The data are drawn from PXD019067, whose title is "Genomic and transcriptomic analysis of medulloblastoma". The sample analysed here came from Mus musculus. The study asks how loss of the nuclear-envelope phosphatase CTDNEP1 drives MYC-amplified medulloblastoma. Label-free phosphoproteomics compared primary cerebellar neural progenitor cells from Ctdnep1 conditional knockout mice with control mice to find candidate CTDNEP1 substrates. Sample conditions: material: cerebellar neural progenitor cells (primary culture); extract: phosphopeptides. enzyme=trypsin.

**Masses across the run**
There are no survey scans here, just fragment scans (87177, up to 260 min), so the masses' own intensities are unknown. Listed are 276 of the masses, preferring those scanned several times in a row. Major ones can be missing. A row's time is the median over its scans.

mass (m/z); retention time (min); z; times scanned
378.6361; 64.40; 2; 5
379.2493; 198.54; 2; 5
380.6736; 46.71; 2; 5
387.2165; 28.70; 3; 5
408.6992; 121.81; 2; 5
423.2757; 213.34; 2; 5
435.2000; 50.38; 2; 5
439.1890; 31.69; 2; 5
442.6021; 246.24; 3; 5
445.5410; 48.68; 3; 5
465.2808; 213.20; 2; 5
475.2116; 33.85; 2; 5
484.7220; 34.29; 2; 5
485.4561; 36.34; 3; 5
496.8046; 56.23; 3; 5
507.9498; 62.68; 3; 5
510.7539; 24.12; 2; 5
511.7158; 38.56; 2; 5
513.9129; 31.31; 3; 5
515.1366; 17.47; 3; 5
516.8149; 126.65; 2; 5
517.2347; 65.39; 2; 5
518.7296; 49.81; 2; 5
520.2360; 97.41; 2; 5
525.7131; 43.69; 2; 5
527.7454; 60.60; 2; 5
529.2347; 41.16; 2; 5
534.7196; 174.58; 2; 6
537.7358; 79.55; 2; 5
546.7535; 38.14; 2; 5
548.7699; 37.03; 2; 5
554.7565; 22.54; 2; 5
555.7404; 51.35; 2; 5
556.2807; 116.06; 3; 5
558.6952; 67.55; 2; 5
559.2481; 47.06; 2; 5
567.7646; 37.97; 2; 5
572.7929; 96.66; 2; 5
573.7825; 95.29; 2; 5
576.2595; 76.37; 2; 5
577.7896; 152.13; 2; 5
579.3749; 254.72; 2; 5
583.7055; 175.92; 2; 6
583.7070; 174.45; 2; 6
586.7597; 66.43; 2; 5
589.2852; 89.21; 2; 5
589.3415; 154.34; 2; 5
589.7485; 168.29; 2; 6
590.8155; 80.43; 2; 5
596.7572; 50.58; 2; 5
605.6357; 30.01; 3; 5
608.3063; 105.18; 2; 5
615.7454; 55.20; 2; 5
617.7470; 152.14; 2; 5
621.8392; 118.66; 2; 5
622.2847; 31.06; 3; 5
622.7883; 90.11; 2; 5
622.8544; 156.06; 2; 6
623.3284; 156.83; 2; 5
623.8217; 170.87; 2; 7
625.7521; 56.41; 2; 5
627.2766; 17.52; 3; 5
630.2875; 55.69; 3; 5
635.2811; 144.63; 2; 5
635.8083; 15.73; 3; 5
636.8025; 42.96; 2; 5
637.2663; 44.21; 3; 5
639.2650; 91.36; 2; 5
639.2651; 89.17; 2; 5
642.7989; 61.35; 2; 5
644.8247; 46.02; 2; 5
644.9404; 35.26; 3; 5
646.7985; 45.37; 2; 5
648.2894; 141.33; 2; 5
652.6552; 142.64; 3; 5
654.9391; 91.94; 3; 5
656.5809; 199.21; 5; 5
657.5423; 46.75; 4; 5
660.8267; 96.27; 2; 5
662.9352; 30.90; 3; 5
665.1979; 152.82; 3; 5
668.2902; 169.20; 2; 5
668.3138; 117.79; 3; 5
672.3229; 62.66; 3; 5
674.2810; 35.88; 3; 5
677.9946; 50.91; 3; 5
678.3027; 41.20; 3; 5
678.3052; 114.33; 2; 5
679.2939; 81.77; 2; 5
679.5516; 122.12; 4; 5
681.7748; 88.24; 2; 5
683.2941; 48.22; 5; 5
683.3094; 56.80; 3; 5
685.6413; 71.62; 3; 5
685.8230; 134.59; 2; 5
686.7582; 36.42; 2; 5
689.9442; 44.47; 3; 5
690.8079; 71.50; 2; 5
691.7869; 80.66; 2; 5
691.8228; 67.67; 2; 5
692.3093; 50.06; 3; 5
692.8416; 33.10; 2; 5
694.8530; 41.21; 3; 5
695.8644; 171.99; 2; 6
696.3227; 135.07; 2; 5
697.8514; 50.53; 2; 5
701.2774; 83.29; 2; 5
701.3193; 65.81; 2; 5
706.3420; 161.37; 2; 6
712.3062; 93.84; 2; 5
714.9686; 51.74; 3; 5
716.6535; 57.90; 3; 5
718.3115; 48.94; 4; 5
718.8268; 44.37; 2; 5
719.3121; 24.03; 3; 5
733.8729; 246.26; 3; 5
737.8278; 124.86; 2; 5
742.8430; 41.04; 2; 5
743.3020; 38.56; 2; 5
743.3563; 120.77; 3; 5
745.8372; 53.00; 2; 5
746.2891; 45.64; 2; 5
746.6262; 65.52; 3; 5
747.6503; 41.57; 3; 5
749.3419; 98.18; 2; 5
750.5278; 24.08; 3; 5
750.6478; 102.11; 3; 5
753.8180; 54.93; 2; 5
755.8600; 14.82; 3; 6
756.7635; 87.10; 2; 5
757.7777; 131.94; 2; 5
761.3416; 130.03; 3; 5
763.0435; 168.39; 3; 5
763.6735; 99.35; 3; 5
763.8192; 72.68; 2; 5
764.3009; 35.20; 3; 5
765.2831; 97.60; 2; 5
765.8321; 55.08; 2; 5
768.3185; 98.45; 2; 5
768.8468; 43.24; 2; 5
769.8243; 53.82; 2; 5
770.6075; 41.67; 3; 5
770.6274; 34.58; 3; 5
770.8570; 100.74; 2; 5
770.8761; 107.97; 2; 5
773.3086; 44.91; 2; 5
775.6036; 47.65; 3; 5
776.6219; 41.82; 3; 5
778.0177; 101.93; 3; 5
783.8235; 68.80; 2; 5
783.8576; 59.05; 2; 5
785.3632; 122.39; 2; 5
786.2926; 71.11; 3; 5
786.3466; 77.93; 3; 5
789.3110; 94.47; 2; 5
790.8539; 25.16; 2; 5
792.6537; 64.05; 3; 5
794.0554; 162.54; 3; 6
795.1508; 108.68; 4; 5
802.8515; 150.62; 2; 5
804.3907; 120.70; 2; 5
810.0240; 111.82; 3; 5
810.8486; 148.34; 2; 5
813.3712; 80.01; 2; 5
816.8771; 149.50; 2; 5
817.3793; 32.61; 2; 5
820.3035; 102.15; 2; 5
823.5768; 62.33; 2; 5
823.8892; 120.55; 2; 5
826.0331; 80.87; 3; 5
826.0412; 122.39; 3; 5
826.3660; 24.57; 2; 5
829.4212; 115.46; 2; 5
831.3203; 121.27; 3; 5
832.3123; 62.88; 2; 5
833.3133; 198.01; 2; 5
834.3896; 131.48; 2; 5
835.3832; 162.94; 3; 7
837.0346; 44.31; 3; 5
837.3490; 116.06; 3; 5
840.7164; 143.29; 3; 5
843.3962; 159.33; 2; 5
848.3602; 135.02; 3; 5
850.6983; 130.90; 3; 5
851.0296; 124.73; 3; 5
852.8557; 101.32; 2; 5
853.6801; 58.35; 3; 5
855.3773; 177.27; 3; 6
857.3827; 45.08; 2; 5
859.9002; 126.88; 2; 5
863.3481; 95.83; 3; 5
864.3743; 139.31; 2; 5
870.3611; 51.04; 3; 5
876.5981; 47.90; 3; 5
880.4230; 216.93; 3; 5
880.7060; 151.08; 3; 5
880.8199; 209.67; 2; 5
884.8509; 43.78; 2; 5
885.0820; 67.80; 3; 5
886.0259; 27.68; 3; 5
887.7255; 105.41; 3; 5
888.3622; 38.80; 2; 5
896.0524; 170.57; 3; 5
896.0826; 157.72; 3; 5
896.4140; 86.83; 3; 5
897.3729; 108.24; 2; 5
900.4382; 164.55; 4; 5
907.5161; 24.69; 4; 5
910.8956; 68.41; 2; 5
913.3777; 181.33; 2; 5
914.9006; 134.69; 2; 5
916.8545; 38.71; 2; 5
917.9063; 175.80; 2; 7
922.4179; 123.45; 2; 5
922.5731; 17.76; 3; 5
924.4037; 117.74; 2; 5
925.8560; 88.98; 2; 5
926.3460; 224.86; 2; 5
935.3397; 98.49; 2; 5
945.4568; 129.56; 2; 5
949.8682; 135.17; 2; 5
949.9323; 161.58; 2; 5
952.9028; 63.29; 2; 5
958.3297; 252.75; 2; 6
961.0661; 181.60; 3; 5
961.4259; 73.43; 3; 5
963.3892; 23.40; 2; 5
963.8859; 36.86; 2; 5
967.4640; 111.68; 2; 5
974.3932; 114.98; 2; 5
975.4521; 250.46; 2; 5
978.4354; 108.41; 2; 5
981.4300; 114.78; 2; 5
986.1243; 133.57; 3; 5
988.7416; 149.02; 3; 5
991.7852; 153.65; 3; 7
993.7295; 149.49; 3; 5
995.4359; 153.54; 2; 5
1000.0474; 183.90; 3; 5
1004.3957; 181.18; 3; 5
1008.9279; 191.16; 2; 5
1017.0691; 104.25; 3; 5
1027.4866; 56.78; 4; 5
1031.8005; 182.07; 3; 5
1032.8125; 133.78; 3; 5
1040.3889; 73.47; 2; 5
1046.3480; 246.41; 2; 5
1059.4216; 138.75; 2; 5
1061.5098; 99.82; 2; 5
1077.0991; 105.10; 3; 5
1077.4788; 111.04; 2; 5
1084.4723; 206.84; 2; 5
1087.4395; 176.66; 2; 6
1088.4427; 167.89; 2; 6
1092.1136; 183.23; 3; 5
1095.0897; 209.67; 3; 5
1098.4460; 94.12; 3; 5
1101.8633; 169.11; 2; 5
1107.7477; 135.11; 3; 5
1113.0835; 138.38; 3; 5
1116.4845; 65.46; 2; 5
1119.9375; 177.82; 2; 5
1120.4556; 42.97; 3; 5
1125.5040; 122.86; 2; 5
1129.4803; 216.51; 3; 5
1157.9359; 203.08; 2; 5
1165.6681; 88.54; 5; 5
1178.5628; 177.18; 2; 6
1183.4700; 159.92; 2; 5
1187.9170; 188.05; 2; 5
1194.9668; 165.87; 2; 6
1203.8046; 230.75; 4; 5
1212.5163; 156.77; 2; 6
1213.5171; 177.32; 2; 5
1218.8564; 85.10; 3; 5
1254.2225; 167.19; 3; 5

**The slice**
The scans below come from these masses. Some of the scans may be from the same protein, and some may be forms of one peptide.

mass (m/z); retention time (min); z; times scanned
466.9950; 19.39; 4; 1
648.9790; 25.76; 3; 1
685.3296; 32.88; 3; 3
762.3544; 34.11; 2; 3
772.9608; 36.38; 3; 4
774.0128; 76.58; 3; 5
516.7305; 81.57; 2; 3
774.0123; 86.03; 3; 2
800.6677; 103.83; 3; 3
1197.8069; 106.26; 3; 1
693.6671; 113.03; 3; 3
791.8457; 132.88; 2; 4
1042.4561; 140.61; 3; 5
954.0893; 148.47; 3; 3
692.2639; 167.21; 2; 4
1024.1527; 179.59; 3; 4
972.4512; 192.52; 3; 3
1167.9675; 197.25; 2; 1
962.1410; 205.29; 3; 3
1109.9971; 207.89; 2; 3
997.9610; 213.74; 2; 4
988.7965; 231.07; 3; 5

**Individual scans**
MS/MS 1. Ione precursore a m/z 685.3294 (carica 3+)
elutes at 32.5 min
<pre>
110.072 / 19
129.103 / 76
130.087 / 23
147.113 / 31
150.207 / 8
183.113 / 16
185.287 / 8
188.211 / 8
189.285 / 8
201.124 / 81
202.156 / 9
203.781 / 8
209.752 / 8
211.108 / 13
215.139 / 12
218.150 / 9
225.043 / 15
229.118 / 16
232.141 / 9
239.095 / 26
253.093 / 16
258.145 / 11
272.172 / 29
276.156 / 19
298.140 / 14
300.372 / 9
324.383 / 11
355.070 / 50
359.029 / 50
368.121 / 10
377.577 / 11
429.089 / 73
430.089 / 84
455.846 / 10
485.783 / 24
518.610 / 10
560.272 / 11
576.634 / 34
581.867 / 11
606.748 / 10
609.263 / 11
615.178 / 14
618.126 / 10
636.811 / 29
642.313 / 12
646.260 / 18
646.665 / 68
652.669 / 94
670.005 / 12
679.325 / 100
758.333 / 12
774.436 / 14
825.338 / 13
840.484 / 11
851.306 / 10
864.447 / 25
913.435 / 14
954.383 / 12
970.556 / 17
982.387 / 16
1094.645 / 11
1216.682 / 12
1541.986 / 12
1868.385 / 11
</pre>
Possible sequences:
1. EVSSKEEQS(+79.97)PVKAEVAEK	0.65
2. EVS(+79.97)SKEEQSPVKAEVAEK	0.15
3. EVSS(+79.97)KEEQSPVKAEVAEK	0.10
Protein: Microtubule-associated protein 1B (Map1b, P14873)
Explained peaks for the first candidate: 147.113 y1, 276.156 y2, 774.436 y7, 970.556 y9, 485.783 y9²⁺, 913.435 y16²⁺, 229.118 b2, 129.103 y1-H2O, 130.087 y1-NH3, 258.145 y2-H2O, 560.272 y10-H2O²⁺, 864.447 y16-H3PO4²⁺, 211.108 b2-H2O, 298.140 b3-H2O, 642.313 b6-H2O, 201.124 a2, 652.669 p-H3PO4³⁺, 679.325 p-H2O³⁺

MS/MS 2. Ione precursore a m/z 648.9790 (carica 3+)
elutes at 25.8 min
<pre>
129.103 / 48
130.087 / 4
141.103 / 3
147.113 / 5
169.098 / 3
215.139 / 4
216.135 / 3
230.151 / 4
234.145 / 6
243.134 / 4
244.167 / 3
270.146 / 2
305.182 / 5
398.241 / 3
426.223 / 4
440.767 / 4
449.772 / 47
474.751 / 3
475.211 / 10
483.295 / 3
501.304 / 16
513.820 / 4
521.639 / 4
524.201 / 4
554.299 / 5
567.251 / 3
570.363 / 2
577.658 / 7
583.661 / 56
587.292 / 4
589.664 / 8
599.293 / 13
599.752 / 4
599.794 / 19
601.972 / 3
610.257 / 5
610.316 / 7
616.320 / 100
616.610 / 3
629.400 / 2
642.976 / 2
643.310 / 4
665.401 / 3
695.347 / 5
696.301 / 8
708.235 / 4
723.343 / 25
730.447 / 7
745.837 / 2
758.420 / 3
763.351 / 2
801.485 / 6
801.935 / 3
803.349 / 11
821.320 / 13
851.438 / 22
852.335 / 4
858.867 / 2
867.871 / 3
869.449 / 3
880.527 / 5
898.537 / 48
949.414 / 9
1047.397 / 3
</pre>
Possible sequences:
1. ADS(+79.97)RES(+79.97)LKPATKPVASK	0.99
Protein: Microtubule-associated protein 1B (Map1b, P14873)
Explained peaks: 147.113 y1, 234.145 y2, 305.182 y3, 501.304 y5, 629.400 y6, 730.447 y7, 801.485 y8, 898.537 y9, 449.772 y9²⁺, 513.820 y10²⁺, 570.363 y11²⁺, 1047.397 b8, 524.201 b8²⁺, 129.103 y1-H2O, 130.087 y1-NH3, 216.135 y2-H2O, 483.295 y5-H2O, 880.527 y9-H2O, 440.767 y9-H2O²⁺, 708.235 b6-H3PO4, 821.320 b7-H3PO4, 949.414 b8-H3PO4, 475.211 b8-H3PO4²⁺, 616.320 p-H3PO4³⁺, 642.976 p-H2O³⁺, 141.103 internal PA-CO, 169.098 internal PA, 230.151 internal TK, 270.146 internal PAT, 398.241 internal KPAT, 643.310 p-H2O³⁺ M+1

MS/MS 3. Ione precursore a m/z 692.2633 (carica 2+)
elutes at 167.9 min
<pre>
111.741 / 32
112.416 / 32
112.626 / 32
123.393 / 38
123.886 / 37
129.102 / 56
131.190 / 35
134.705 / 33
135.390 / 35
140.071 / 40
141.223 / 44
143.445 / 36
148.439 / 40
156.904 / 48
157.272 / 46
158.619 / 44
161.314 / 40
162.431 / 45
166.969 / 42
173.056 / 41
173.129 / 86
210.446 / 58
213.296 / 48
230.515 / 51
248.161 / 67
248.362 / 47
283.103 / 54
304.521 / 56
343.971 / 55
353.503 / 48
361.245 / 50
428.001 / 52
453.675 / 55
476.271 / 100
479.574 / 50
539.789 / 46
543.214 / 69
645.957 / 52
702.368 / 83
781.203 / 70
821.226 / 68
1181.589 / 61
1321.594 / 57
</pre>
Possible sequences:
1. SLM(+15.99)S(+79.97)S(+79.97)PEDLTK	0.90
2. S(+79.97)LM(+15.99)SS(+79.97)PEDLTK	0.05
Protein: Microtubule-associated protein 1B (Map1b, P14873)
Explained peaks for the first candidate: 248.161 y2, 361.245 y3, 476.271 y4, 702.368 y6, 129.102 y1-H2O, 543.214 y9-H3PO4²⁺, 173.129 a2

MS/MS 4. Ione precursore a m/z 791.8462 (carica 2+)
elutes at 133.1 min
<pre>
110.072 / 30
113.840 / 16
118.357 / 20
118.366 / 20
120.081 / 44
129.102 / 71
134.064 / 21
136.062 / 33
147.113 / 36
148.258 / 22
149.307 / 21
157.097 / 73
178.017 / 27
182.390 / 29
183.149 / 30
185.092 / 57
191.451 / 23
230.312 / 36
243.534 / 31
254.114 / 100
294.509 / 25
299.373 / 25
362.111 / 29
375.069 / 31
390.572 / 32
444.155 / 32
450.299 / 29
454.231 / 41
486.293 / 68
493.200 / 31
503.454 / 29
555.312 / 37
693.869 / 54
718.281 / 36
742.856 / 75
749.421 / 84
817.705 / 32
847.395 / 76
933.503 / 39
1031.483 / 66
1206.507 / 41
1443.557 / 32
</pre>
Possible sequences:
1. SPSLS(+79.97)PSPPS(+79.97)PIEK	0.50
2. SPS(+79.97)LSPSPPS(+79.97)PIEK	0.35
Protein: Microtubule-associated protein 1B (Map1b, P14873)
Explained peaks for the first candidate: 147.113 y1, 486.293 y4, 847.395 y7, 1031.483 y9, 185.092 b2, 129.102 y1-H2O, 555.312 y5-H3PO4, 749.421 y7-H3PO4, 933.503 y9-H3PO4, 254.114 b3-H2O, 454.231 b5-H3PO4, 718.281 b7-H2O, 157.097 a2, 742.856 p-H3PO4²⁺, 362.111 internal PPS(+79.97)

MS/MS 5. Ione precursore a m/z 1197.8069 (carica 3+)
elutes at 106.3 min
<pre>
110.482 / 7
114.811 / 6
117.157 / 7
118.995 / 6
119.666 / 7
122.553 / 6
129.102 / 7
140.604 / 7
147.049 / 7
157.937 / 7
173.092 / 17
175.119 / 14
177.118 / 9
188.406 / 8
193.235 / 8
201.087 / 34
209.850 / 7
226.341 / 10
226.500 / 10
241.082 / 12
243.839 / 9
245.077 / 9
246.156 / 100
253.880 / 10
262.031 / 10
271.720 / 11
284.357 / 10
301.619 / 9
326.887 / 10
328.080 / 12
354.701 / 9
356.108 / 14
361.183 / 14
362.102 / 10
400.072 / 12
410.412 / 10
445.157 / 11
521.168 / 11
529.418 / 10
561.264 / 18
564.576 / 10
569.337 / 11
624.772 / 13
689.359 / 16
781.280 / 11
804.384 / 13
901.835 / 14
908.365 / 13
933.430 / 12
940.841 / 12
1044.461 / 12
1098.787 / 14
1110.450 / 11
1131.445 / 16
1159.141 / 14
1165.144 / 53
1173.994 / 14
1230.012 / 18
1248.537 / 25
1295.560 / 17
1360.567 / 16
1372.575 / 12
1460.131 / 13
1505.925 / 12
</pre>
Possible sequences:
1. AEEDMDDVLEKGEAEQS(+79.97)EEEGEEEDKAEDAR	0.90
Protein: Microtubule-associated protein 1B (Map1b, P14873)
Explained peaks: 175.119 y1, 246.156 y2, 361.183 y3, 561.264 y5, 689.359 y6, 804.384 y7, 933.430 y8, 1248.537 y11, 624.772 y11²⁺, 901.835 y15²⁺, 201.087 b2, 445.157 b4, 1044.461 y9-H2O, 1173.994 y21-H3PO4²⁺, 173.092 a2, 1165.144 p-H3PO4³⁺, 245.077 internal ED, 362.102 internal DMD

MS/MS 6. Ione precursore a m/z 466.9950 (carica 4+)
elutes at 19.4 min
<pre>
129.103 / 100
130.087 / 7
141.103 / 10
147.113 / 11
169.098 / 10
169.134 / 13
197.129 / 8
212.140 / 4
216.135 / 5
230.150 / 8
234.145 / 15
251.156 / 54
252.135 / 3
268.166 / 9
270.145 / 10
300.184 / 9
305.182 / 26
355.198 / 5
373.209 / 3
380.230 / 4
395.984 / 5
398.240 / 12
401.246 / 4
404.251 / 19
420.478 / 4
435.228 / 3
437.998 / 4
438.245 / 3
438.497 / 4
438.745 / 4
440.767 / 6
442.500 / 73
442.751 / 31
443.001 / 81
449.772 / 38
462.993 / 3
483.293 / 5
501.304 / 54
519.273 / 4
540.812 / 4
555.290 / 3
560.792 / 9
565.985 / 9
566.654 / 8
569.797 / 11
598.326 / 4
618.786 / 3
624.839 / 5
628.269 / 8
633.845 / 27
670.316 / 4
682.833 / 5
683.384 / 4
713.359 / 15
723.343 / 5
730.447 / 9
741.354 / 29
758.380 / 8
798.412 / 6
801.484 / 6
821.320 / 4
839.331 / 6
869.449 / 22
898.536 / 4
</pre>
Relative to scan 2, this peptide measures about 79.96 Da lighter. The peaks in common include scan 2's y1, y2, y3, y5, y7, y8, y9 and y9²⁺.
Possible sequences:
1. ADS(+79.97)RESLKPATKPVASK	0.55
2. ADSRES(+79.97)LKPATKPVASK	0.45
Protein: Microtubule-associated protein 1B (Map1b, P14873)
Explained peaks for the first candidate: 147.113 y1, 234.145 y2, 305.182 y3, 404.251 y4, 501.304 y5, 251.156 y5²⁺, 730.447 y7, 801.484 y8, 401.246 y8²⁺, 898.536 y9, 449.772 y9²⁺, 300.184 y9³⁺, 420.478 y15⁴⁺, 839.331 b7, 618.786 b11²⁺, 682.833 b12²⁺, 129.103 y1-H2O, 130.087 y1-NH3, 216.135 y2-H2O, 483.293 y5-H2O, 440.767 y9-H2O²⁺, 628.269 b6-H3PO4, 741.354 b7-H3PO4, 821.320 b7-H2O, 869.449 b8-H3PO4, 435.228 b8-H3PO4²⁺, 519.273 b10-H3PO4²⁺, 569.797 b11-H3PO4²⁺, 633.845 b12-H3PO4²⁺, 442.500 p-H3PO4⁴⁺, 141.103 internal PA-CO, 169.098 internal PA, 169.134 internal PV-CO, 197.129 internal PV, 212.140 internal TK-H2O, 230.150 internal TK, 252.135 internal PAT-H2O, 268.166 internal PVA, 270.145 internal PAT, 355.198 internal PVAS, 398.240 internal KPAT, 442.751 p-H3PO4⁴⁺ M+1

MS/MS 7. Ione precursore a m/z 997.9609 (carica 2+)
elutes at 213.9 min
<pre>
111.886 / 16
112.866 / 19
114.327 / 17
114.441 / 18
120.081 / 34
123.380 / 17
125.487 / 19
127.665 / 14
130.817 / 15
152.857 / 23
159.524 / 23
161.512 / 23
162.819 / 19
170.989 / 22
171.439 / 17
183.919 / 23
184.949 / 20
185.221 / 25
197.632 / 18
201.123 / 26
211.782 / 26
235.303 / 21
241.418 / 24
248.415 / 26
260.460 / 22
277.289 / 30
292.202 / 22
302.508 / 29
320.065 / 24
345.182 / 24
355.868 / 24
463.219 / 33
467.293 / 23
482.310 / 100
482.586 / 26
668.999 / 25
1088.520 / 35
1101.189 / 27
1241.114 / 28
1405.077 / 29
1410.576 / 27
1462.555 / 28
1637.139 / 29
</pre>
Possible sequences:
1. DLFSLDSEGPSPTS(+79.97)PPLR	0.30
2. DLFSLDSEGPS(+79.97)PTSPPLR	0.25
Protein: PAXIP1-associated glutamate-rich protein 1A (Pagr1a, Q99L02), if the peptide is right
Explained peaks for the first candidate: 482.310 y4, 1088.520 y10, 463.219 b4, 201.123 a2, 120.081 imm. F

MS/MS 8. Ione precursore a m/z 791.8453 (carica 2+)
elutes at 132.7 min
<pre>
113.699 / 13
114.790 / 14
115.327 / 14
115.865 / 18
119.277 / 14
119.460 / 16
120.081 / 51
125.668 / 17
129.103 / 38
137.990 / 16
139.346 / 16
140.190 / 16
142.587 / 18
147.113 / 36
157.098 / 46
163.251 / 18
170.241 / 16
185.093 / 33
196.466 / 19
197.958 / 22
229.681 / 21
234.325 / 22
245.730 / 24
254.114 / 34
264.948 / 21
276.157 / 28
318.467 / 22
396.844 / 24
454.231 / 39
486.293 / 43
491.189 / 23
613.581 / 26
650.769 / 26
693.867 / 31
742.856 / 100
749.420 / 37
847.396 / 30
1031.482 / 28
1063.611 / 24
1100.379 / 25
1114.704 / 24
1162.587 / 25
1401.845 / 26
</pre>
Possible sequences:
1. SPSLS(+79.97)PSPPS(+79.97)PIEK	0.50
2. SPS(+79.97)LSPSPPS(+79.97)PIEK	0.30
3. S(+79.97)PSLSPSPPS(+79.97)PIEK	0.05
Protein: Microtubule-associated protein 1B (Map1b, P14873)
Explained peaks for the first candidate: 147.113 y1, 276.157 y2, 486.293 y4, 847.396 y7, 1031.482 y9, 185.093 b2, 129.103 y1-H2O, 749.420 y7-H3PO4, 254.114 b3-H2O, 454.231 b5-H3PO4, 157.098 a2, 742.856 p-H3PO4²⁺

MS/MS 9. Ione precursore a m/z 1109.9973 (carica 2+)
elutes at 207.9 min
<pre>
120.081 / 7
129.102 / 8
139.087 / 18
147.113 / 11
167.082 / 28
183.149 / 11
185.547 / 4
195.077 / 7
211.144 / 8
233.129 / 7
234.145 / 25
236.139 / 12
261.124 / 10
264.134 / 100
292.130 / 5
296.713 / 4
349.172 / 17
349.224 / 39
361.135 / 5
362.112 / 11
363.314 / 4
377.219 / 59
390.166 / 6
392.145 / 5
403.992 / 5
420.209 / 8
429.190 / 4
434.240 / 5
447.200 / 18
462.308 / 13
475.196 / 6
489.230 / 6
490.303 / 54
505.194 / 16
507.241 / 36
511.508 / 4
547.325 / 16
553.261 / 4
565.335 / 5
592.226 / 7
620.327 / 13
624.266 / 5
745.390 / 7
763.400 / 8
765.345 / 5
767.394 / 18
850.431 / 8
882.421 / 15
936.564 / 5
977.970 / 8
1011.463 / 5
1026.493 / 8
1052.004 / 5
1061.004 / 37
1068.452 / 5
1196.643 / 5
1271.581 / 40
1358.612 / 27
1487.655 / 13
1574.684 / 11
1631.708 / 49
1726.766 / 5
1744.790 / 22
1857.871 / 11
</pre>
Possible sequences:
1. S(+79.97)PPLLGSESPYEDFLSADSK	0.99
Protein: Microtubule-associated protein 1B (Map1b, P14873)
Explained peaks: 147.113 y1, 234.145 y2, 349.172 y3, 420.209 y4, 507.241 y5, 620.327 y6, 767.394 y7, 882.421 y8, 1011.463 y9, 1271.581 y11, 1358.612 y12, 1487.655 y13, 1574.684 y14, 1631.708 y15, 1744.790 y16, 1857.871 y17, 977.970 y18²⁺, 1026.493 y19²⁺, 362.112 b3, 475.196 b4, 129.102 y1-H2O, 489.230 y5-H2O, 167.082 b2-H3PO4, 264.134 b3-H3PO4, 377.219 b4-H3PO4, 490.303 b5-H3PO4, 547.325 b6-H3PO4, 763.400 b8-H3PO4, 850.431 b9-H3PO4, 447.200 a4, 1061.004 p-H3PO4²⁺, 183.149 internal PL-CO, 211.144 internal PL, 233.129 internal PY-CO, 261.124 internal PY, 361.135 internal GSES, 390.166 internal PYE, 392.145 internal EDF, 505.194 internal PYED, 565.335 internal PPLLGS, 765.345 internal PYEDFL, 120.081 imm. F

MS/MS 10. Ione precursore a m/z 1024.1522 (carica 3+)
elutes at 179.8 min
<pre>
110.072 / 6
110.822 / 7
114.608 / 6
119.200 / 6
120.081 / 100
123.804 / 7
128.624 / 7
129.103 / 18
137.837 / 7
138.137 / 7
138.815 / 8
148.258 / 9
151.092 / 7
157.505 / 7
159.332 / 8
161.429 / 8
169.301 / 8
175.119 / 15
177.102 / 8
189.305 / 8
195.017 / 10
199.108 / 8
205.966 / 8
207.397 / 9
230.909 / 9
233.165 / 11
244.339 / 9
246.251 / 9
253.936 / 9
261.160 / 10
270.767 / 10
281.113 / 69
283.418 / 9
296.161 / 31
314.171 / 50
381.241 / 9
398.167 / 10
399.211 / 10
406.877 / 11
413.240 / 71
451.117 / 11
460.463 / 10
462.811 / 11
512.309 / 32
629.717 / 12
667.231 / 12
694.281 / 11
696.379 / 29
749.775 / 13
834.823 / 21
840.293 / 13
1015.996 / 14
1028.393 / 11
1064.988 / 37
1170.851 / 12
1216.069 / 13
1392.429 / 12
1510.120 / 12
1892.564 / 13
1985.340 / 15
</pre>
Possible sequences:
1. (+42.01)-ATVVVEATEPEPSGSIGNPAASTS(+79.97)PSLSHR	0.35
2. (+42.01)-ATVVVEATEPEPSGSIGNPAAS(+79.97)TSPSLSHR	0.15
3. (+42.01)-ATVVVEATEPEPSGSIGNPAAST(+79.97)SPSLSHR	0.05
Protein: Microtubule-associated protein 1B (Map1b, P14873), if the peptide is right
Explained peaks for the first candidate: 175.119 y1, 399.211 y3, 696.379 y6, 1064.988 y21²⁺, 314.171 b3, 413.240 b4, 512.309 b5, 1015.996 y21-H3PO4²⁺, 296.161 b3-H2O, 110.072 imm. H

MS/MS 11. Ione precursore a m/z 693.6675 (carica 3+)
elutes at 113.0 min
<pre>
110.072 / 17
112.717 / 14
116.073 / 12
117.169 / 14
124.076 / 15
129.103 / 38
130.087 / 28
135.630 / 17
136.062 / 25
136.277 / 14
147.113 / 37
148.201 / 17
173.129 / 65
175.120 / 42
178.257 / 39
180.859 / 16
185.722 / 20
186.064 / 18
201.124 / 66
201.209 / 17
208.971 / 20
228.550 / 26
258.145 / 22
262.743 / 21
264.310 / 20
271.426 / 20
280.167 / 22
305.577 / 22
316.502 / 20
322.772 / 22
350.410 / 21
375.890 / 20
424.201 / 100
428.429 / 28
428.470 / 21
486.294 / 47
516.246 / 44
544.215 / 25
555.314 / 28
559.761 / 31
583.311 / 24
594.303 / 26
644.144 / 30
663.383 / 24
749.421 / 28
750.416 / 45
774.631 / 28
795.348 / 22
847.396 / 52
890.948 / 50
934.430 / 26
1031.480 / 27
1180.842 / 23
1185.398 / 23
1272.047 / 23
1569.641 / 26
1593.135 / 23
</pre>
Possible sequences:
1. LSPAKS(+79.97)PSLSPSPPS(+79.97)PIEK	0.75
2. LSPAKSPS(+79.97)LSPSPPS(+79.97)PIEK	0.15
3. LSPAKSPSLS(+79.97)PSPPS(+79.97)PIEK	0.05
Protein: Microtubule-associated protein 1B (Map1b, P14873)
Explained peaks for the first candidate: 147.113 y1, 486.294 y4, 847.396 y7, 424.201 y7²⁺, 934.430 y8, 1031.480 y9, 516.246 y9²⁺, 559.761 y10²⁺, 201.124 b2, 129.103 y1-H2O, 130.087 y1-NH3, 258.145 y2-H2O, 555.314 y5-H3PO4, 749.421 y7-H3PO4, 890.948 y17-H3PO4²⁺, 280.167 b3-H2O, 663.383 b7-H3PO4, 750.416 b8-H3PO4, 173.129 a2

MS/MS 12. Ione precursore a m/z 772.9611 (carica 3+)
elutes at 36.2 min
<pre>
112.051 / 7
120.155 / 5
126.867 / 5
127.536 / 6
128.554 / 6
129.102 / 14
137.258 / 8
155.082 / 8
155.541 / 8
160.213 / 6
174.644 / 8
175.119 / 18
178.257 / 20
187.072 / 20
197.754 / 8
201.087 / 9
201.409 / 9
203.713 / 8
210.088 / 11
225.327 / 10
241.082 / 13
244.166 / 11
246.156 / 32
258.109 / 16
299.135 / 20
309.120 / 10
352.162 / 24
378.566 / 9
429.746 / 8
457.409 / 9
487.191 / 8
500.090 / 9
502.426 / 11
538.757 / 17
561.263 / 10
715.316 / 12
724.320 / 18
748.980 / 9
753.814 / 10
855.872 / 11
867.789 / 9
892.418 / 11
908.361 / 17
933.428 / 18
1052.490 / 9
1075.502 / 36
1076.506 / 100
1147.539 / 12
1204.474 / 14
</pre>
Compared with scan 5, this peptide measures about 1274.54 Da lighter. Recurring here: that scan's y1, y2, y5 and y8.
Possible sequences:
1. GEAEQS(+79.97)EEEGEEEDKAEDAR	0.90
Protein: Microtubule-associated protein 1B (Map1b, P14873)
Explained peaks: 175.119 y1, 246.156 y2, 561.263 y5, 933.428 y8, 753.814 y13²⁺, 187.072 b2, 258.109 b3

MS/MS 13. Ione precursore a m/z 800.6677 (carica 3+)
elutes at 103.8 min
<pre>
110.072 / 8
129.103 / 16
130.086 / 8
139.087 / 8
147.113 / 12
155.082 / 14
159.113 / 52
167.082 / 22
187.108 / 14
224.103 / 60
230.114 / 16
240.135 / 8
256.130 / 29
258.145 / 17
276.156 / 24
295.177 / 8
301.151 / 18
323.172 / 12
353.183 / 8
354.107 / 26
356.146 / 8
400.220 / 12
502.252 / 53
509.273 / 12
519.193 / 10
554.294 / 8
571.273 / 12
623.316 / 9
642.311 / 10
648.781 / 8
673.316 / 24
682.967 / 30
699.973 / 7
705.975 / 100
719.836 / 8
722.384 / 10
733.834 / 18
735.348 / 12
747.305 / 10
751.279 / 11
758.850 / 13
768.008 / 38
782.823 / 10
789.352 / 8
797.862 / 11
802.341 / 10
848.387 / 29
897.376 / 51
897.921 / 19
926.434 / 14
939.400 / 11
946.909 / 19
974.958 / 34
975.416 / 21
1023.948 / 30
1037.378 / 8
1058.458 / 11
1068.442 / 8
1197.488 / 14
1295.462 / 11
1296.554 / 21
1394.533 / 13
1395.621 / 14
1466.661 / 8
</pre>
Possible sequences:
1. SVS(+79.97)PGVTQAVVEEHC(+57.02)AS(+79.97)PEEK	0.99
Protein: Microtubule-associated protein 1B (Map1b, P14873)
Explained peaks: 147.113 y1, 276.156 y2, 502.252 y4, 1037.378 y8, 519.193 y8²⁺, 1295.462 y10, 1394.533 y11, 747.305 y12²⁺, 782.823 y13²⁺, 897.376 y15²⁺, 946.909 y16²⁺, 975.416 y17²⁺, 1023.948 y18²⁺, 682.967 y18³⁺, 187.108 b2, 354.107 b3, 129.103 y1-H2O, 130.086 y1-NH3, 258.145 y2-H2O, 571.273 y5-H3PO4, 642.311 y6-H3PO4, 802.341 y7-H3PO4, 939.400 y8-H3PO4, 1068.442 y9-H3PO4, 1197.488 y10-H3PO4, 1296.554 y11-H3PO4, 648.781 y11-H3PO4²⁺, 1395.621 y12-H3PO4, 1466.661 y13-H3PO4, 733.834 y13-H3PO4²⁺, 797.862 y14-H3PO4²⁺, 848.387 y15-H3PO4²⁺, 897.921 y16-H3PO4²⁺, 926.434 y17-H3PO4²⁺, 974.958 y18-H3PO4²⁺, 1058.458 y19-H3PO4²⁺, 256.130 b3-H3PO4, 353.183 b4-H3PO4, 509.273 b6-H3PO4, 159.113 a2, 768.008 p-H3PO4³⁺, 155.082 internal PG, 230.114 internal TQ, 301.151 internal TQA, 356.146 internal PEE, 400.220 internal VTQA, 554.294 internal PGVTQA, 110.072 imm. H

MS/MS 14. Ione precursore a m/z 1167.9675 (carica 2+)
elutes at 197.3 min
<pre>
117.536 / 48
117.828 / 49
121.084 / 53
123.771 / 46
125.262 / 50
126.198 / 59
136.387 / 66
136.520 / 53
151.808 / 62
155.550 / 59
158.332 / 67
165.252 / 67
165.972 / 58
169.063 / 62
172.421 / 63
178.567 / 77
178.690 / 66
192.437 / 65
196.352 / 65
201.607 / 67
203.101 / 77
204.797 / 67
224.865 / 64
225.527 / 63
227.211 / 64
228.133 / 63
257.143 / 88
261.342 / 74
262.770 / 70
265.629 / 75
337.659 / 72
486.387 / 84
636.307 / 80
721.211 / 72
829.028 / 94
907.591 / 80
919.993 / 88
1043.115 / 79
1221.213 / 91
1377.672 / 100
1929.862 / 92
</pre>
Possible sequences: no reliable match

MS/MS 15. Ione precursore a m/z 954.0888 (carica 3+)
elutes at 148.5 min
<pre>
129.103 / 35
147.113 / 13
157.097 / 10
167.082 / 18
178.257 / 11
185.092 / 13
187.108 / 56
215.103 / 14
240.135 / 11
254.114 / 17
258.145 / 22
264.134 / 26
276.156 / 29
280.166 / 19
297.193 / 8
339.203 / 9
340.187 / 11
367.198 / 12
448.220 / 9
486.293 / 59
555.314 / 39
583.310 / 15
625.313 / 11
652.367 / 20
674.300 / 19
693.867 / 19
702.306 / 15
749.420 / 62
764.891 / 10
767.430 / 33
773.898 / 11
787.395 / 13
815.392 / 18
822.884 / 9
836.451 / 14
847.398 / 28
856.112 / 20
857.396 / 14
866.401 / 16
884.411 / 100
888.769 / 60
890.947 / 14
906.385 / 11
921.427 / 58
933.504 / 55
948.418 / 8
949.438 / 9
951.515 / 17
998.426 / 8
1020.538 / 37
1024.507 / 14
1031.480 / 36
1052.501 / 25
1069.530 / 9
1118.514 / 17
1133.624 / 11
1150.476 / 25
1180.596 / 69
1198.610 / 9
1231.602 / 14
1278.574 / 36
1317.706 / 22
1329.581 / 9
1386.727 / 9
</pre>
Possible sequences:
1. DVSDERLS(+79.97)PAKS(+79.97)PSLSPSPPS(+79.97)PIEK	0.95
Protein: Microtubule-associated protein 1B (Map1b, P14873)
Explained peaks: 147.113 y1, 276.156 y2, 486.293 y4, 847.398 y7, 1031.480 y9, 1118.514 y10, 1231.602 y11, 215.103 b2, 702.306 b6, 815.392 b7, 1150.476 b10, 1278.574 b11, 129.103 y1-H2O, 258.145 y2-H2O, 555.314 y5-H3PO4, 652.367 y6-H3PO4, 749.420 y7-H3PO4, 836.451 y8-H3PO4, 933.504 y9-H3PO4, 1020.538 y10-H3PO4, 1133.624 y11-H3PO4, 1317.706 y13-H3PO4, 890.947 y17-H3PO4²⁺, 884.411 b8-H3PO4, 1052.501 b10-H3PO4, 1180.596 b11-H3PO4, 674.300 b12-H3PO4²⁺, 822.884 b15-H3PO4²⁺, 866.401 b16-H3PO4²⁺, 906.385 b16-H2O²⁺, 998.426 b18-H2O²⁺, 187.108 a2, 787.395 a7, 921.427 p-H3PO4³⁺, 948.418 p-NH3³⁺, 157.097 internal PS-CO, 167.082 internal PS-H2O, 185.092 internal PS, 297.193 internal PAK, 340.187 internal PIE

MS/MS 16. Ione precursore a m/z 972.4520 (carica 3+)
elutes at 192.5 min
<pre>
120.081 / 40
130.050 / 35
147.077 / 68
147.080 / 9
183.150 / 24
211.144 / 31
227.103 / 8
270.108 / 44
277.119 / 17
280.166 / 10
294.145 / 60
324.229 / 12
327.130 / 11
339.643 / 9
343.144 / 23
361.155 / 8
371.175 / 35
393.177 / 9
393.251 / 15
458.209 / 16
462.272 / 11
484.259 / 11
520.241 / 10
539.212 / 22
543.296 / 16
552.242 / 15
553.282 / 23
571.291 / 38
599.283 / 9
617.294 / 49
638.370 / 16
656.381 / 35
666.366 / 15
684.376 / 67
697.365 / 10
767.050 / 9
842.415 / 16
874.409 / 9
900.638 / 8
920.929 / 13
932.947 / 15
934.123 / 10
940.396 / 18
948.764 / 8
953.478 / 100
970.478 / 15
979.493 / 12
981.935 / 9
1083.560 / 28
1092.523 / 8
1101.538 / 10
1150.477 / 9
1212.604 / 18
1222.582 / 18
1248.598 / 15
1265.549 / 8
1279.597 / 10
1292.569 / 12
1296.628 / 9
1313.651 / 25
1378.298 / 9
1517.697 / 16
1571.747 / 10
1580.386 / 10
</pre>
Possible sequences:
1. LPLC(+57.02)SLPGDPGDGPQTELQRS(+79.97)PPEFQ	0.99
Protein: Ataxin-7-like protein 3B (Atxn7l3b, Q3UD01)
Explained peaks: 147.077 y1, 294.145 y2, 520.241 y4, 617.294 y5, 940.396 y7, 981.935 y17²⁺, 211.144 b2, 324.229 b3, 484.259 b4, 571.291 b5, 684.376 b6, 953.478 b9, 1222.582 b12, 1279.597 b13, 130.050 y1-NH3, 277.119 y2-NH3, 599.283 y5-H2O, 842.415 y7-H3PO4, 970.478 y8-H3PO4, 1083.560 y9-H3PO4, 1212.604 y10-H3PO4, 1292.569 y10-H2O, 1313.651 y11-H3PO4, 932.947 y17-H3PO4²⁺, 553.282 b5-H2O, 666.366 b6-H2O, 183.150 a2, 543.296 a5, 656.381 a6, 227.103 internal PE, 270.108 internal PGD, 327.130 internal GDPG, 343.144 internal LC(+57.02)S-H2O, 361.155 internal LC(+57.02)S, 371.175 internal PLC(+57.02), 458.209 internal PLC(+57.02)S, 539.212 internal PGDPGD, 552.242 internal PGDGPQ, 120.081 imm. F

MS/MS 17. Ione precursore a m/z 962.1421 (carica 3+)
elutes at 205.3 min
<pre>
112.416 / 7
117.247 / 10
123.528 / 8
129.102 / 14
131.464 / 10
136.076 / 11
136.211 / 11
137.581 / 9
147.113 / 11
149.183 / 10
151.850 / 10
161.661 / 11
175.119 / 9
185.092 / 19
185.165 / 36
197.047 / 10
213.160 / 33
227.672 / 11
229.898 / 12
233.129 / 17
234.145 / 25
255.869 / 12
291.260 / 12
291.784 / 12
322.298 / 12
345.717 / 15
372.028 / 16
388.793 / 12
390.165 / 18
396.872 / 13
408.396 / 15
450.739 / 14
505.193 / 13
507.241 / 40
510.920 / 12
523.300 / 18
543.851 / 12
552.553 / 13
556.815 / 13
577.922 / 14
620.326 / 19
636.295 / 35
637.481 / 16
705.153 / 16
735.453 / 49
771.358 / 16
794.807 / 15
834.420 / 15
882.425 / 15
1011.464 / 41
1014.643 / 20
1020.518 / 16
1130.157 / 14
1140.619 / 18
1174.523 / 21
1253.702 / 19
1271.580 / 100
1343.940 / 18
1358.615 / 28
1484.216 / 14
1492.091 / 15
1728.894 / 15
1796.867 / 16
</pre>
Against scan 9, this peptide measures about 665.42 Da heavier. Shared peaks include that scan's y1, y2, y5, y6, y8, y9, y11 and y12. Moved by the same mass: that scan's b4 to 1140.619 (b10 here).
Possible sequences:
1. VLS(+79.97)PLRSPPLLGSESPYEDFLSADSK	0.55
2. VLSPLRS(+79.97)PPLLGSESPYEDFLSADSK	0.45
Protein: Microtubule-associated protein 1B (Map1b, P14873)
Explained peaks for the first candidate: 147.113 y1, 234.145 y2, 507.241 y5, 620.326 y6, 882.425 y8, 1011.464 y9, 1174.523 y10, 1271.580 y11, 636.295 y11²⁺, 1358.615 y12, 213.160 b2, 1140.619 b10, 1253.702 b11, 129.102 y1-H2O, 735.453 b7-H3PO4, 185.165 a2, 185.092 internal SP, 390.165 internal PYE, 505.193 internal PYED, 136.076 imm. Y

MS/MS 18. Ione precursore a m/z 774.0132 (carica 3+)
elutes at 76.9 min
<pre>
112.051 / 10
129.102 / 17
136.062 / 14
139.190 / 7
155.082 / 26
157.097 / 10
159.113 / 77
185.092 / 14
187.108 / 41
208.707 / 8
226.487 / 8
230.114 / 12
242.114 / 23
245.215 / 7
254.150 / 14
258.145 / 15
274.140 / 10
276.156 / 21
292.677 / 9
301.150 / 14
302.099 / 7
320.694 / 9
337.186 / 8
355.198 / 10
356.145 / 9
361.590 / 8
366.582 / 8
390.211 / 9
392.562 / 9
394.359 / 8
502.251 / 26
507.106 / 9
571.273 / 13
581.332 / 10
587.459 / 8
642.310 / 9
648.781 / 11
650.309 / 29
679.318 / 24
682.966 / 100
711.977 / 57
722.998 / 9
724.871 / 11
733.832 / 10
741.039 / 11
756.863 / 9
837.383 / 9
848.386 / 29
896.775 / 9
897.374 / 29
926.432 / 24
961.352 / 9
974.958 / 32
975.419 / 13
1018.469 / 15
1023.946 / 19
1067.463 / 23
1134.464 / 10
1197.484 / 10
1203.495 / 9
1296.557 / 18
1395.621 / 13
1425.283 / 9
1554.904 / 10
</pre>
Against scan 13, the neutral mass is about 79.96 Da lighter. Recurring here: scan 13's b2, y2, y4, y15²⁺, y17²⁺, y18²⁺ and y18³⁺. Shifted by that mass: scan 13's b3 to 274.140.
Possible sequences:
1. SVSPGVTQAVVEEHC(+57.02)AS(+79.97)PEEK	0.99
Protein: Microtubule-associated protein 1B (Map1b, P14873)
Explained peaks: 276.156 y2, 502.251 y4, 897.374 y15²⁺, 975.419 y17²⁺, 1023.946 y18²⁺, 682.966 y18³⁺, 1067.463 y19²⁺, 711.977 y19³⁺, 187.108 b2, 274.140 b3, 129.102 y1-H2O, 258.145 y2-H2O, 571.273 y5-H3PO4, 642.310 y6-H3PO4, 1197.484 y10-H3PO4, 1296.557 y11-H3PO4, 648.781 y11-H3PO4²⁺, 1395.621 y12-H3PO4, 733.832 y13-H3PO4²⁺, 848.386 y15-H3PO4²⁺, 926.432 y17-H3PO4²⁺, 974.958 y18-H3PO4²⁺, 1018.469 y19-H3PO4²⁺, 159.113 a2, 155.082 internal PG, 157.097 internal GV, 185.092 internal SP, 230.114 internal TQ, 242.114 internal SPG, 254.150 internal PGV, 301.150 internal TQA, 355.198 internal PGVT, 356.145 internal PEE

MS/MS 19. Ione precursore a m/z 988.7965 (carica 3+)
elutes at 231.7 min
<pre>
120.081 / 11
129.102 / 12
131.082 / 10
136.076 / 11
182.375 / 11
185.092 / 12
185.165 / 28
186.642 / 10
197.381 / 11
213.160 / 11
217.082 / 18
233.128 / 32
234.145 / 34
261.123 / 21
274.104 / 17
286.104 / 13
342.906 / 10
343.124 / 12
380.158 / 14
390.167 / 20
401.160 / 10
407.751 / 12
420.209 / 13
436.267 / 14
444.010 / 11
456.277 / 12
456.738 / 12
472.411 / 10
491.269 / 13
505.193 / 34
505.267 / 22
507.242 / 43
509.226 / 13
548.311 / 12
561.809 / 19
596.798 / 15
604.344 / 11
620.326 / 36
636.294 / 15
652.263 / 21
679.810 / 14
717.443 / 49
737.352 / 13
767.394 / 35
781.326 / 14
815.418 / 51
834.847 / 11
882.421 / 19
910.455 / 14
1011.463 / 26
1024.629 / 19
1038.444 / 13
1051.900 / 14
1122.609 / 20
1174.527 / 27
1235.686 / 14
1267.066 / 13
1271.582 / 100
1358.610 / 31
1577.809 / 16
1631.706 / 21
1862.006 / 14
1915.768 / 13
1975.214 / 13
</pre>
Compared with scan 9, this peptide measures about 745.39 Da heavier. The peaks in common include scan 9's y5, y6, y7, y8, y9, y11, y12 and y15.
Possible sequences:
1. VLS(+79.97)PLRS(+79.97)PPLLGSESPYEDFLSADSK	0.99
Protein: Microtubule-associated protein 1B (Map1b, P14873)
Explained peaks: 234.145 y2, 420.209 y4, 507.242 y5, 620.326 y6, 767.394 y7, 882.421 y8, 1011.463 y9, 1174.527 y10, 1271.582 y11, 636.294 y11²⁺, 1358.610 y12, 679.810 y12²⁺, 1631.706 y15, 213.160 b2, 380.158 b3, 129.102 y1-H2O, 815.418 b7-H3PO4, 456.738 b8-H3PO4²⁺, 505.267 b9-H3PO4²⁺, 1122.609 b10-H3PO4, 561.809 b10-H3PO4²⁺, 1235.686 b11-H3PO4, 185.165 a2, 185.092 internal SP, 217.082 internal SE, 233.128 internal PY-CO, 261.123 internal PY, 274.104 internal GSE, 390.167 internal PYE, 505.193 internal PYED, 652.263 internal PYEDF, 120.081 imm. F, 136.076 imm. Y

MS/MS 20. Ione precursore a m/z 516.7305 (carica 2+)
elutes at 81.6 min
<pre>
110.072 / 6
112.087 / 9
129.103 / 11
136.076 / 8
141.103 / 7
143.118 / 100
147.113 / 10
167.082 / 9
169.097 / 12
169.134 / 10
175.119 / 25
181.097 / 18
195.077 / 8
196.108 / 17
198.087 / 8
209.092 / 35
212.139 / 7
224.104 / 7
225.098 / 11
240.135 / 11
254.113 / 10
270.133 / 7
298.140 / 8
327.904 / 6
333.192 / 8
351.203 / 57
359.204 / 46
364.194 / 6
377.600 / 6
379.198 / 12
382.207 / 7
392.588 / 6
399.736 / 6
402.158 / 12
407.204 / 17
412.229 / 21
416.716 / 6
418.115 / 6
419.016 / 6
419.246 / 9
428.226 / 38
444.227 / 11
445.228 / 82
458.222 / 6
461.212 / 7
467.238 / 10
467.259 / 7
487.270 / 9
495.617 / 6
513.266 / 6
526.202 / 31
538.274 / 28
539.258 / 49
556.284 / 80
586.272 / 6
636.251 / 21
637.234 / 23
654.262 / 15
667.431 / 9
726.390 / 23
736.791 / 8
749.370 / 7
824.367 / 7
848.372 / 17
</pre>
Possible sequences:
1. (-17.03)-QPGIQS(+79.97)PSR	0.98
Protein: Microtubule-associated protein 1B (Map1b, P14873)
Explained peaks: 175.119 y1, 359.204 y3, 526.202 y4, 654.262 y5, 824.367 y7, 461.212 y8²⁺, 209.092 b2, 379.198 b4, 428.226 y4-H3PO4, 556.284 y5-H3PO4, 636.251 y5-H2O, 637.234 y5-NH3, 726.390 y7-H3PO4, 412.229 y8-H3PO4²⁺, 181.097 a2, 351.203 a4, 112.087 imm. R-NH3

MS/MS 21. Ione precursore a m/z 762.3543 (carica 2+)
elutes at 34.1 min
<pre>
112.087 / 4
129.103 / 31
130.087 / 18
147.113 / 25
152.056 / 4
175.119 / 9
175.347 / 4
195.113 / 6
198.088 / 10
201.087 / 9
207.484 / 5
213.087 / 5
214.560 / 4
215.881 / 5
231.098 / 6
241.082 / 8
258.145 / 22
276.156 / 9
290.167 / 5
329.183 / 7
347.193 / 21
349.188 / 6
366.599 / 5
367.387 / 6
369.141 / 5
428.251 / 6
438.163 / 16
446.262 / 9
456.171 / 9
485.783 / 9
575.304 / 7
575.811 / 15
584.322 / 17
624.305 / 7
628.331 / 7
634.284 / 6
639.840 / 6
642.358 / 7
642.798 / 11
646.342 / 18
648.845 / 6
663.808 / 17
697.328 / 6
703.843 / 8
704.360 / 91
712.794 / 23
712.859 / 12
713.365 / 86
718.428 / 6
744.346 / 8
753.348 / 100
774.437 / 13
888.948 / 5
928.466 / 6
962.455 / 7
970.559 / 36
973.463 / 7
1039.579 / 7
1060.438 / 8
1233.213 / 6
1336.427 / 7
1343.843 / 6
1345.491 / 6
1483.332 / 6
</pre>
Possible sequences:
1. EEQS(+79.97)PVKAEVAEK	0.99
Protein: Microtubule-associated protein 1B (Map1b, P14873)
Explained peaks: 147.113 y1, 276.156 y2, 347.193 y3, 446.262 y4, 575.304 y5, 646.342 y6, 774.437 y7, 970.559 y9, 485.783 y9²⁺, 129.103 y1-H2O, 130.087 y1-NH3, 258.145 y2-H2O, 329.183 y3-H2O, 428.251 y4-H2O, 628.331 y6-H2O, 1039.579 y10-H3PO4, 584.322 y11-H3PO4²⁺, 624.305 y11-H2O²⁺, 648.845 y12-H3PO4²⁺, 241.082 b2-H2O, 369.141 b3-H2O, 456.171 b4-H3PO4, 1060.438 b9-H2O, 231.098 a2, 713.365 p-H3PO4²⁺, 753.348 p-H2O²⁺, 201.087 internal AE

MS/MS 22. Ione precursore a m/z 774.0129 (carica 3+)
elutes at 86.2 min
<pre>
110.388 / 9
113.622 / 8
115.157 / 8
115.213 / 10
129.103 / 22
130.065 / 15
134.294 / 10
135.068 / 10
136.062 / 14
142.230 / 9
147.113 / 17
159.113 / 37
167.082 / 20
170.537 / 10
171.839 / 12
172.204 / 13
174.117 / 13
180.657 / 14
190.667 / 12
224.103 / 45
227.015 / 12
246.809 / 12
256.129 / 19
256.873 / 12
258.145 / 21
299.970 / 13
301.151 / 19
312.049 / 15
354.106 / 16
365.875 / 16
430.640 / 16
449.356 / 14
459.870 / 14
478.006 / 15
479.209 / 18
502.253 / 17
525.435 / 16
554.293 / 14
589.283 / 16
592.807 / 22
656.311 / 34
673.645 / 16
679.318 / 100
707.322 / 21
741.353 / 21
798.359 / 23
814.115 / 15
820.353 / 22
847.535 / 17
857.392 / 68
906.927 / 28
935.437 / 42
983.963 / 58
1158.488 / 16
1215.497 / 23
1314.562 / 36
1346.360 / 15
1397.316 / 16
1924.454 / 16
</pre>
Relative to scan 13, this peptide measures about 79.96 Da lighter. Shared peaks include scan 13's b3, y1 and y4. Moved by the same mass, divided by the ion's charge: that scan's y8²⁺ to 479.209, y10 to 1215.497, y11 to 1314.562, y12²⁺ to 707.322, y15²⁺ to 857.392.
Possible sequences:
1. SVS(+79.97)PGVTQAVVEEHC(+57.02)ASPEEK	0.55
2. S(+79.97)VSPGVTQAVVEEHC(+57.02)ASPEEK	0.45
Protein: Microtubule-associated protein 1B (Map1b, P14873)
Explained peaks for the first candidate: 147.113 y1, 502.253 y4, 589.283 y5, 820.353 y7, 479.209 y8²⁺, 1215.497 y10, 1314.562 y11, 707.322 y12²⁺, 857.392 y15²⁺, 906.927 y16²⁺, 935.437 y17²⁺, 983.963 y18²⁺, 656.311 y18³⁺, 354.106 b3, 129.103 y1-H2O, 258.145 y2-H2O, 798.359 y14-NH3²⁺, 256.129 b3-H3PO4, 159.113 a2, 741.353 p-H3PO4³⁺, 301.151 internal TQA, 554.293 internal PGVTQA

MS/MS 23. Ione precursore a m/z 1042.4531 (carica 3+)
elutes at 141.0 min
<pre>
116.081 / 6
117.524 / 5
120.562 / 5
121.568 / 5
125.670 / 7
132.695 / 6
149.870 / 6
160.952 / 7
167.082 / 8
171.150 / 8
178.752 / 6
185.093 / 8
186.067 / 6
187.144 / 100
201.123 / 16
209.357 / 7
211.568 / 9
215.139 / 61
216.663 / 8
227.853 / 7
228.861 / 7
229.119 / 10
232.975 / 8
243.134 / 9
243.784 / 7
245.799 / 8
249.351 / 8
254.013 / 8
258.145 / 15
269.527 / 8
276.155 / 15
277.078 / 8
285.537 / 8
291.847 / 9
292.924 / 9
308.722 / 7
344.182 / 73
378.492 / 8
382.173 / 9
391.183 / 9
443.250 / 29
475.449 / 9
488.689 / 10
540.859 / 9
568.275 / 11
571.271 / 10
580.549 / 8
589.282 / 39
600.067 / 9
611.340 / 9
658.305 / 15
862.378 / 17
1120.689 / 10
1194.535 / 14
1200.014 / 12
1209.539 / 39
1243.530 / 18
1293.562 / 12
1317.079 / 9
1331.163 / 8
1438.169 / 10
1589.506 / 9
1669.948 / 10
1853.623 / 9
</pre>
Possible sequences:
1. TLEVVSPSQSVTGSAGHT(+79.97)PYYQS(+79.97)PTDEK	0.45
2. TLEVVSPSQSVTGS(+79.97)AGHTPYYQS(+79.97)PTDEK	0.15
3. TLEVVSPSQS(+79.97)VTGSAGHTPYYQS(+79.97)PTDEK	0.10
4. TLEVVSPS(+79.97)QSVTGSAGHTPYYQS(+79.97)PTDEK	0.05
Protein: Microtubule-associated protein 1B (Map1b, P14873), if the peptide is right
Explained peaks for the first candidate: 276.155 y2, 391.183 y3, 589.282 y5, 215.139 b2, 344.182 b3, 443.250 b4, 258.145 y2-H2O, 571.271 y5-H2O, 658.305 y6-H3PO4, 1209.539 y10-H3PO4, 1200.014 y22-H3PO4²⁺, 1243.530 y23-H3PO4²⁺, 611.340 b6-H2O, 187.144 a2, 167.082 internal SP-H2O, 185.093 internal SP, 201.123 internal VT, 229.119 internal EV, 243.134 internal LE

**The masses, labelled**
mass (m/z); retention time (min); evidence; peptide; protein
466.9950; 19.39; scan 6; ADS(+79.97)RESLKPATKPVASK (site uncertain); Map1b
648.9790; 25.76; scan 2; ADS(+79.97)RES(+79.97)LKPATKPVASK; Map1b
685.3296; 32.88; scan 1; EVSSKEEQS(+79.97)PVKAEVAEK (site uncertain); Map1b
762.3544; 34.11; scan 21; EEQS(+79.97)PVKAEVAEK; Map1b
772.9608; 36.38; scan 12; GEAEQS(+79.97)EEEGEEEDKAEDAR; Map1b
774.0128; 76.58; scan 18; SVSPGVTQAVVEEHC(+57.02)AS(+79.97)PEEK; Map1b
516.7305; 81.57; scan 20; (-17.03)-QPGIQS(+79.97)PSR; Map1b
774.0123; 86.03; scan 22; SVS(+79.97)PGVTQAVVEEHC(+57.02)ASPEEK (site uncertain); Map1b
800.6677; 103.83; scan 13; SVS(+79.97)PGVTQAVVEEHC(+57.02)AS(+79.97)PEEK; Map1b
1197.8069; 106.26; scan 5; AEEDMDDVLEKGEAEQS(+79.97)EEEGEEEDKAEDAR; Map1b
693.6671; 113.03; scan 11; LSPAKS(+79.97)PSLSPSPPS(+79.97)PIEK (site uncertain); Map1b
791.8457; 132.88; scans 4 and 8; SPSLS(+79.97)PSPPS(+79.97)PIEK (site uncertain); Map1b
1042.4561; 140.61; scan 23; TLEVVSPSQSVTGSAGHT(+79.97)PYYQS(+79.97)PTDEK (only a guess); Map1b, if the peptide is right
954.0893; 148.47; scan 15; DVSDERLS(+79.97)PAKS(+79.97)PSLSPSPPS(+79.97)PIEK; Map1b
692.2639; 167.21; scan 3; SLM(+15.99)S(+79.97)S(+79.97)PEDLTK (site uncertain); Map1b
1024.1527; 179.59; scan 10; (+42.01)-ATVVVEATEPEPSGSIGNPAASTS(+79.97)PSLSHR (only a guess); Map1b, if the peptide is right
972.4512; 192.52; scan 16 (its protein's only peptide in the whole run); LPLC(+57.02)SLPGDPGDGPQTELQRS(+79.97)PPEFQ; Atxn7l3b (rests on one peptide)
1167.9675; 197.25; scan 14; unlabelled; -
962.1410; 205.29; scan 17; VLS(+79.97)PLRSPPLLGSESPYEDFLSADSK (site uncertain); Map1b
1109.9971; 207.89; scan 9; S(+79.97)PPLLGSESPYEDFLSADSK; Map1b
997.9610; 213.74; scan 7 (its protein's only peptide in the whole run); DLFSLDSEGPSPTS(+79.97)PPLR (only a guess); Pagr1a, if the peptide is right (rests on one peptide)
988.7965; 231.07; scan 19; VLS(+79.97)PLRS(+79.97)PPLLGSESPYEDFLSADSK; Map1b

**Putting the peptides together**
- Scans 1, 2, 3, 4, 5, 6, 8, 9, 11, 12, 13, 15, 17, 18, 19, 20, 21 and 22: 13 peptides of Microtubule-associated protein 1B (Map1b, P14873). These scans cover residues 539-555, 606-623, 825-835, 997-1027, 1068-1076, 1240-1264, 1291-1311 and 1389-1414 of its 2464 residues. Scans 10 and 23 may belong here too.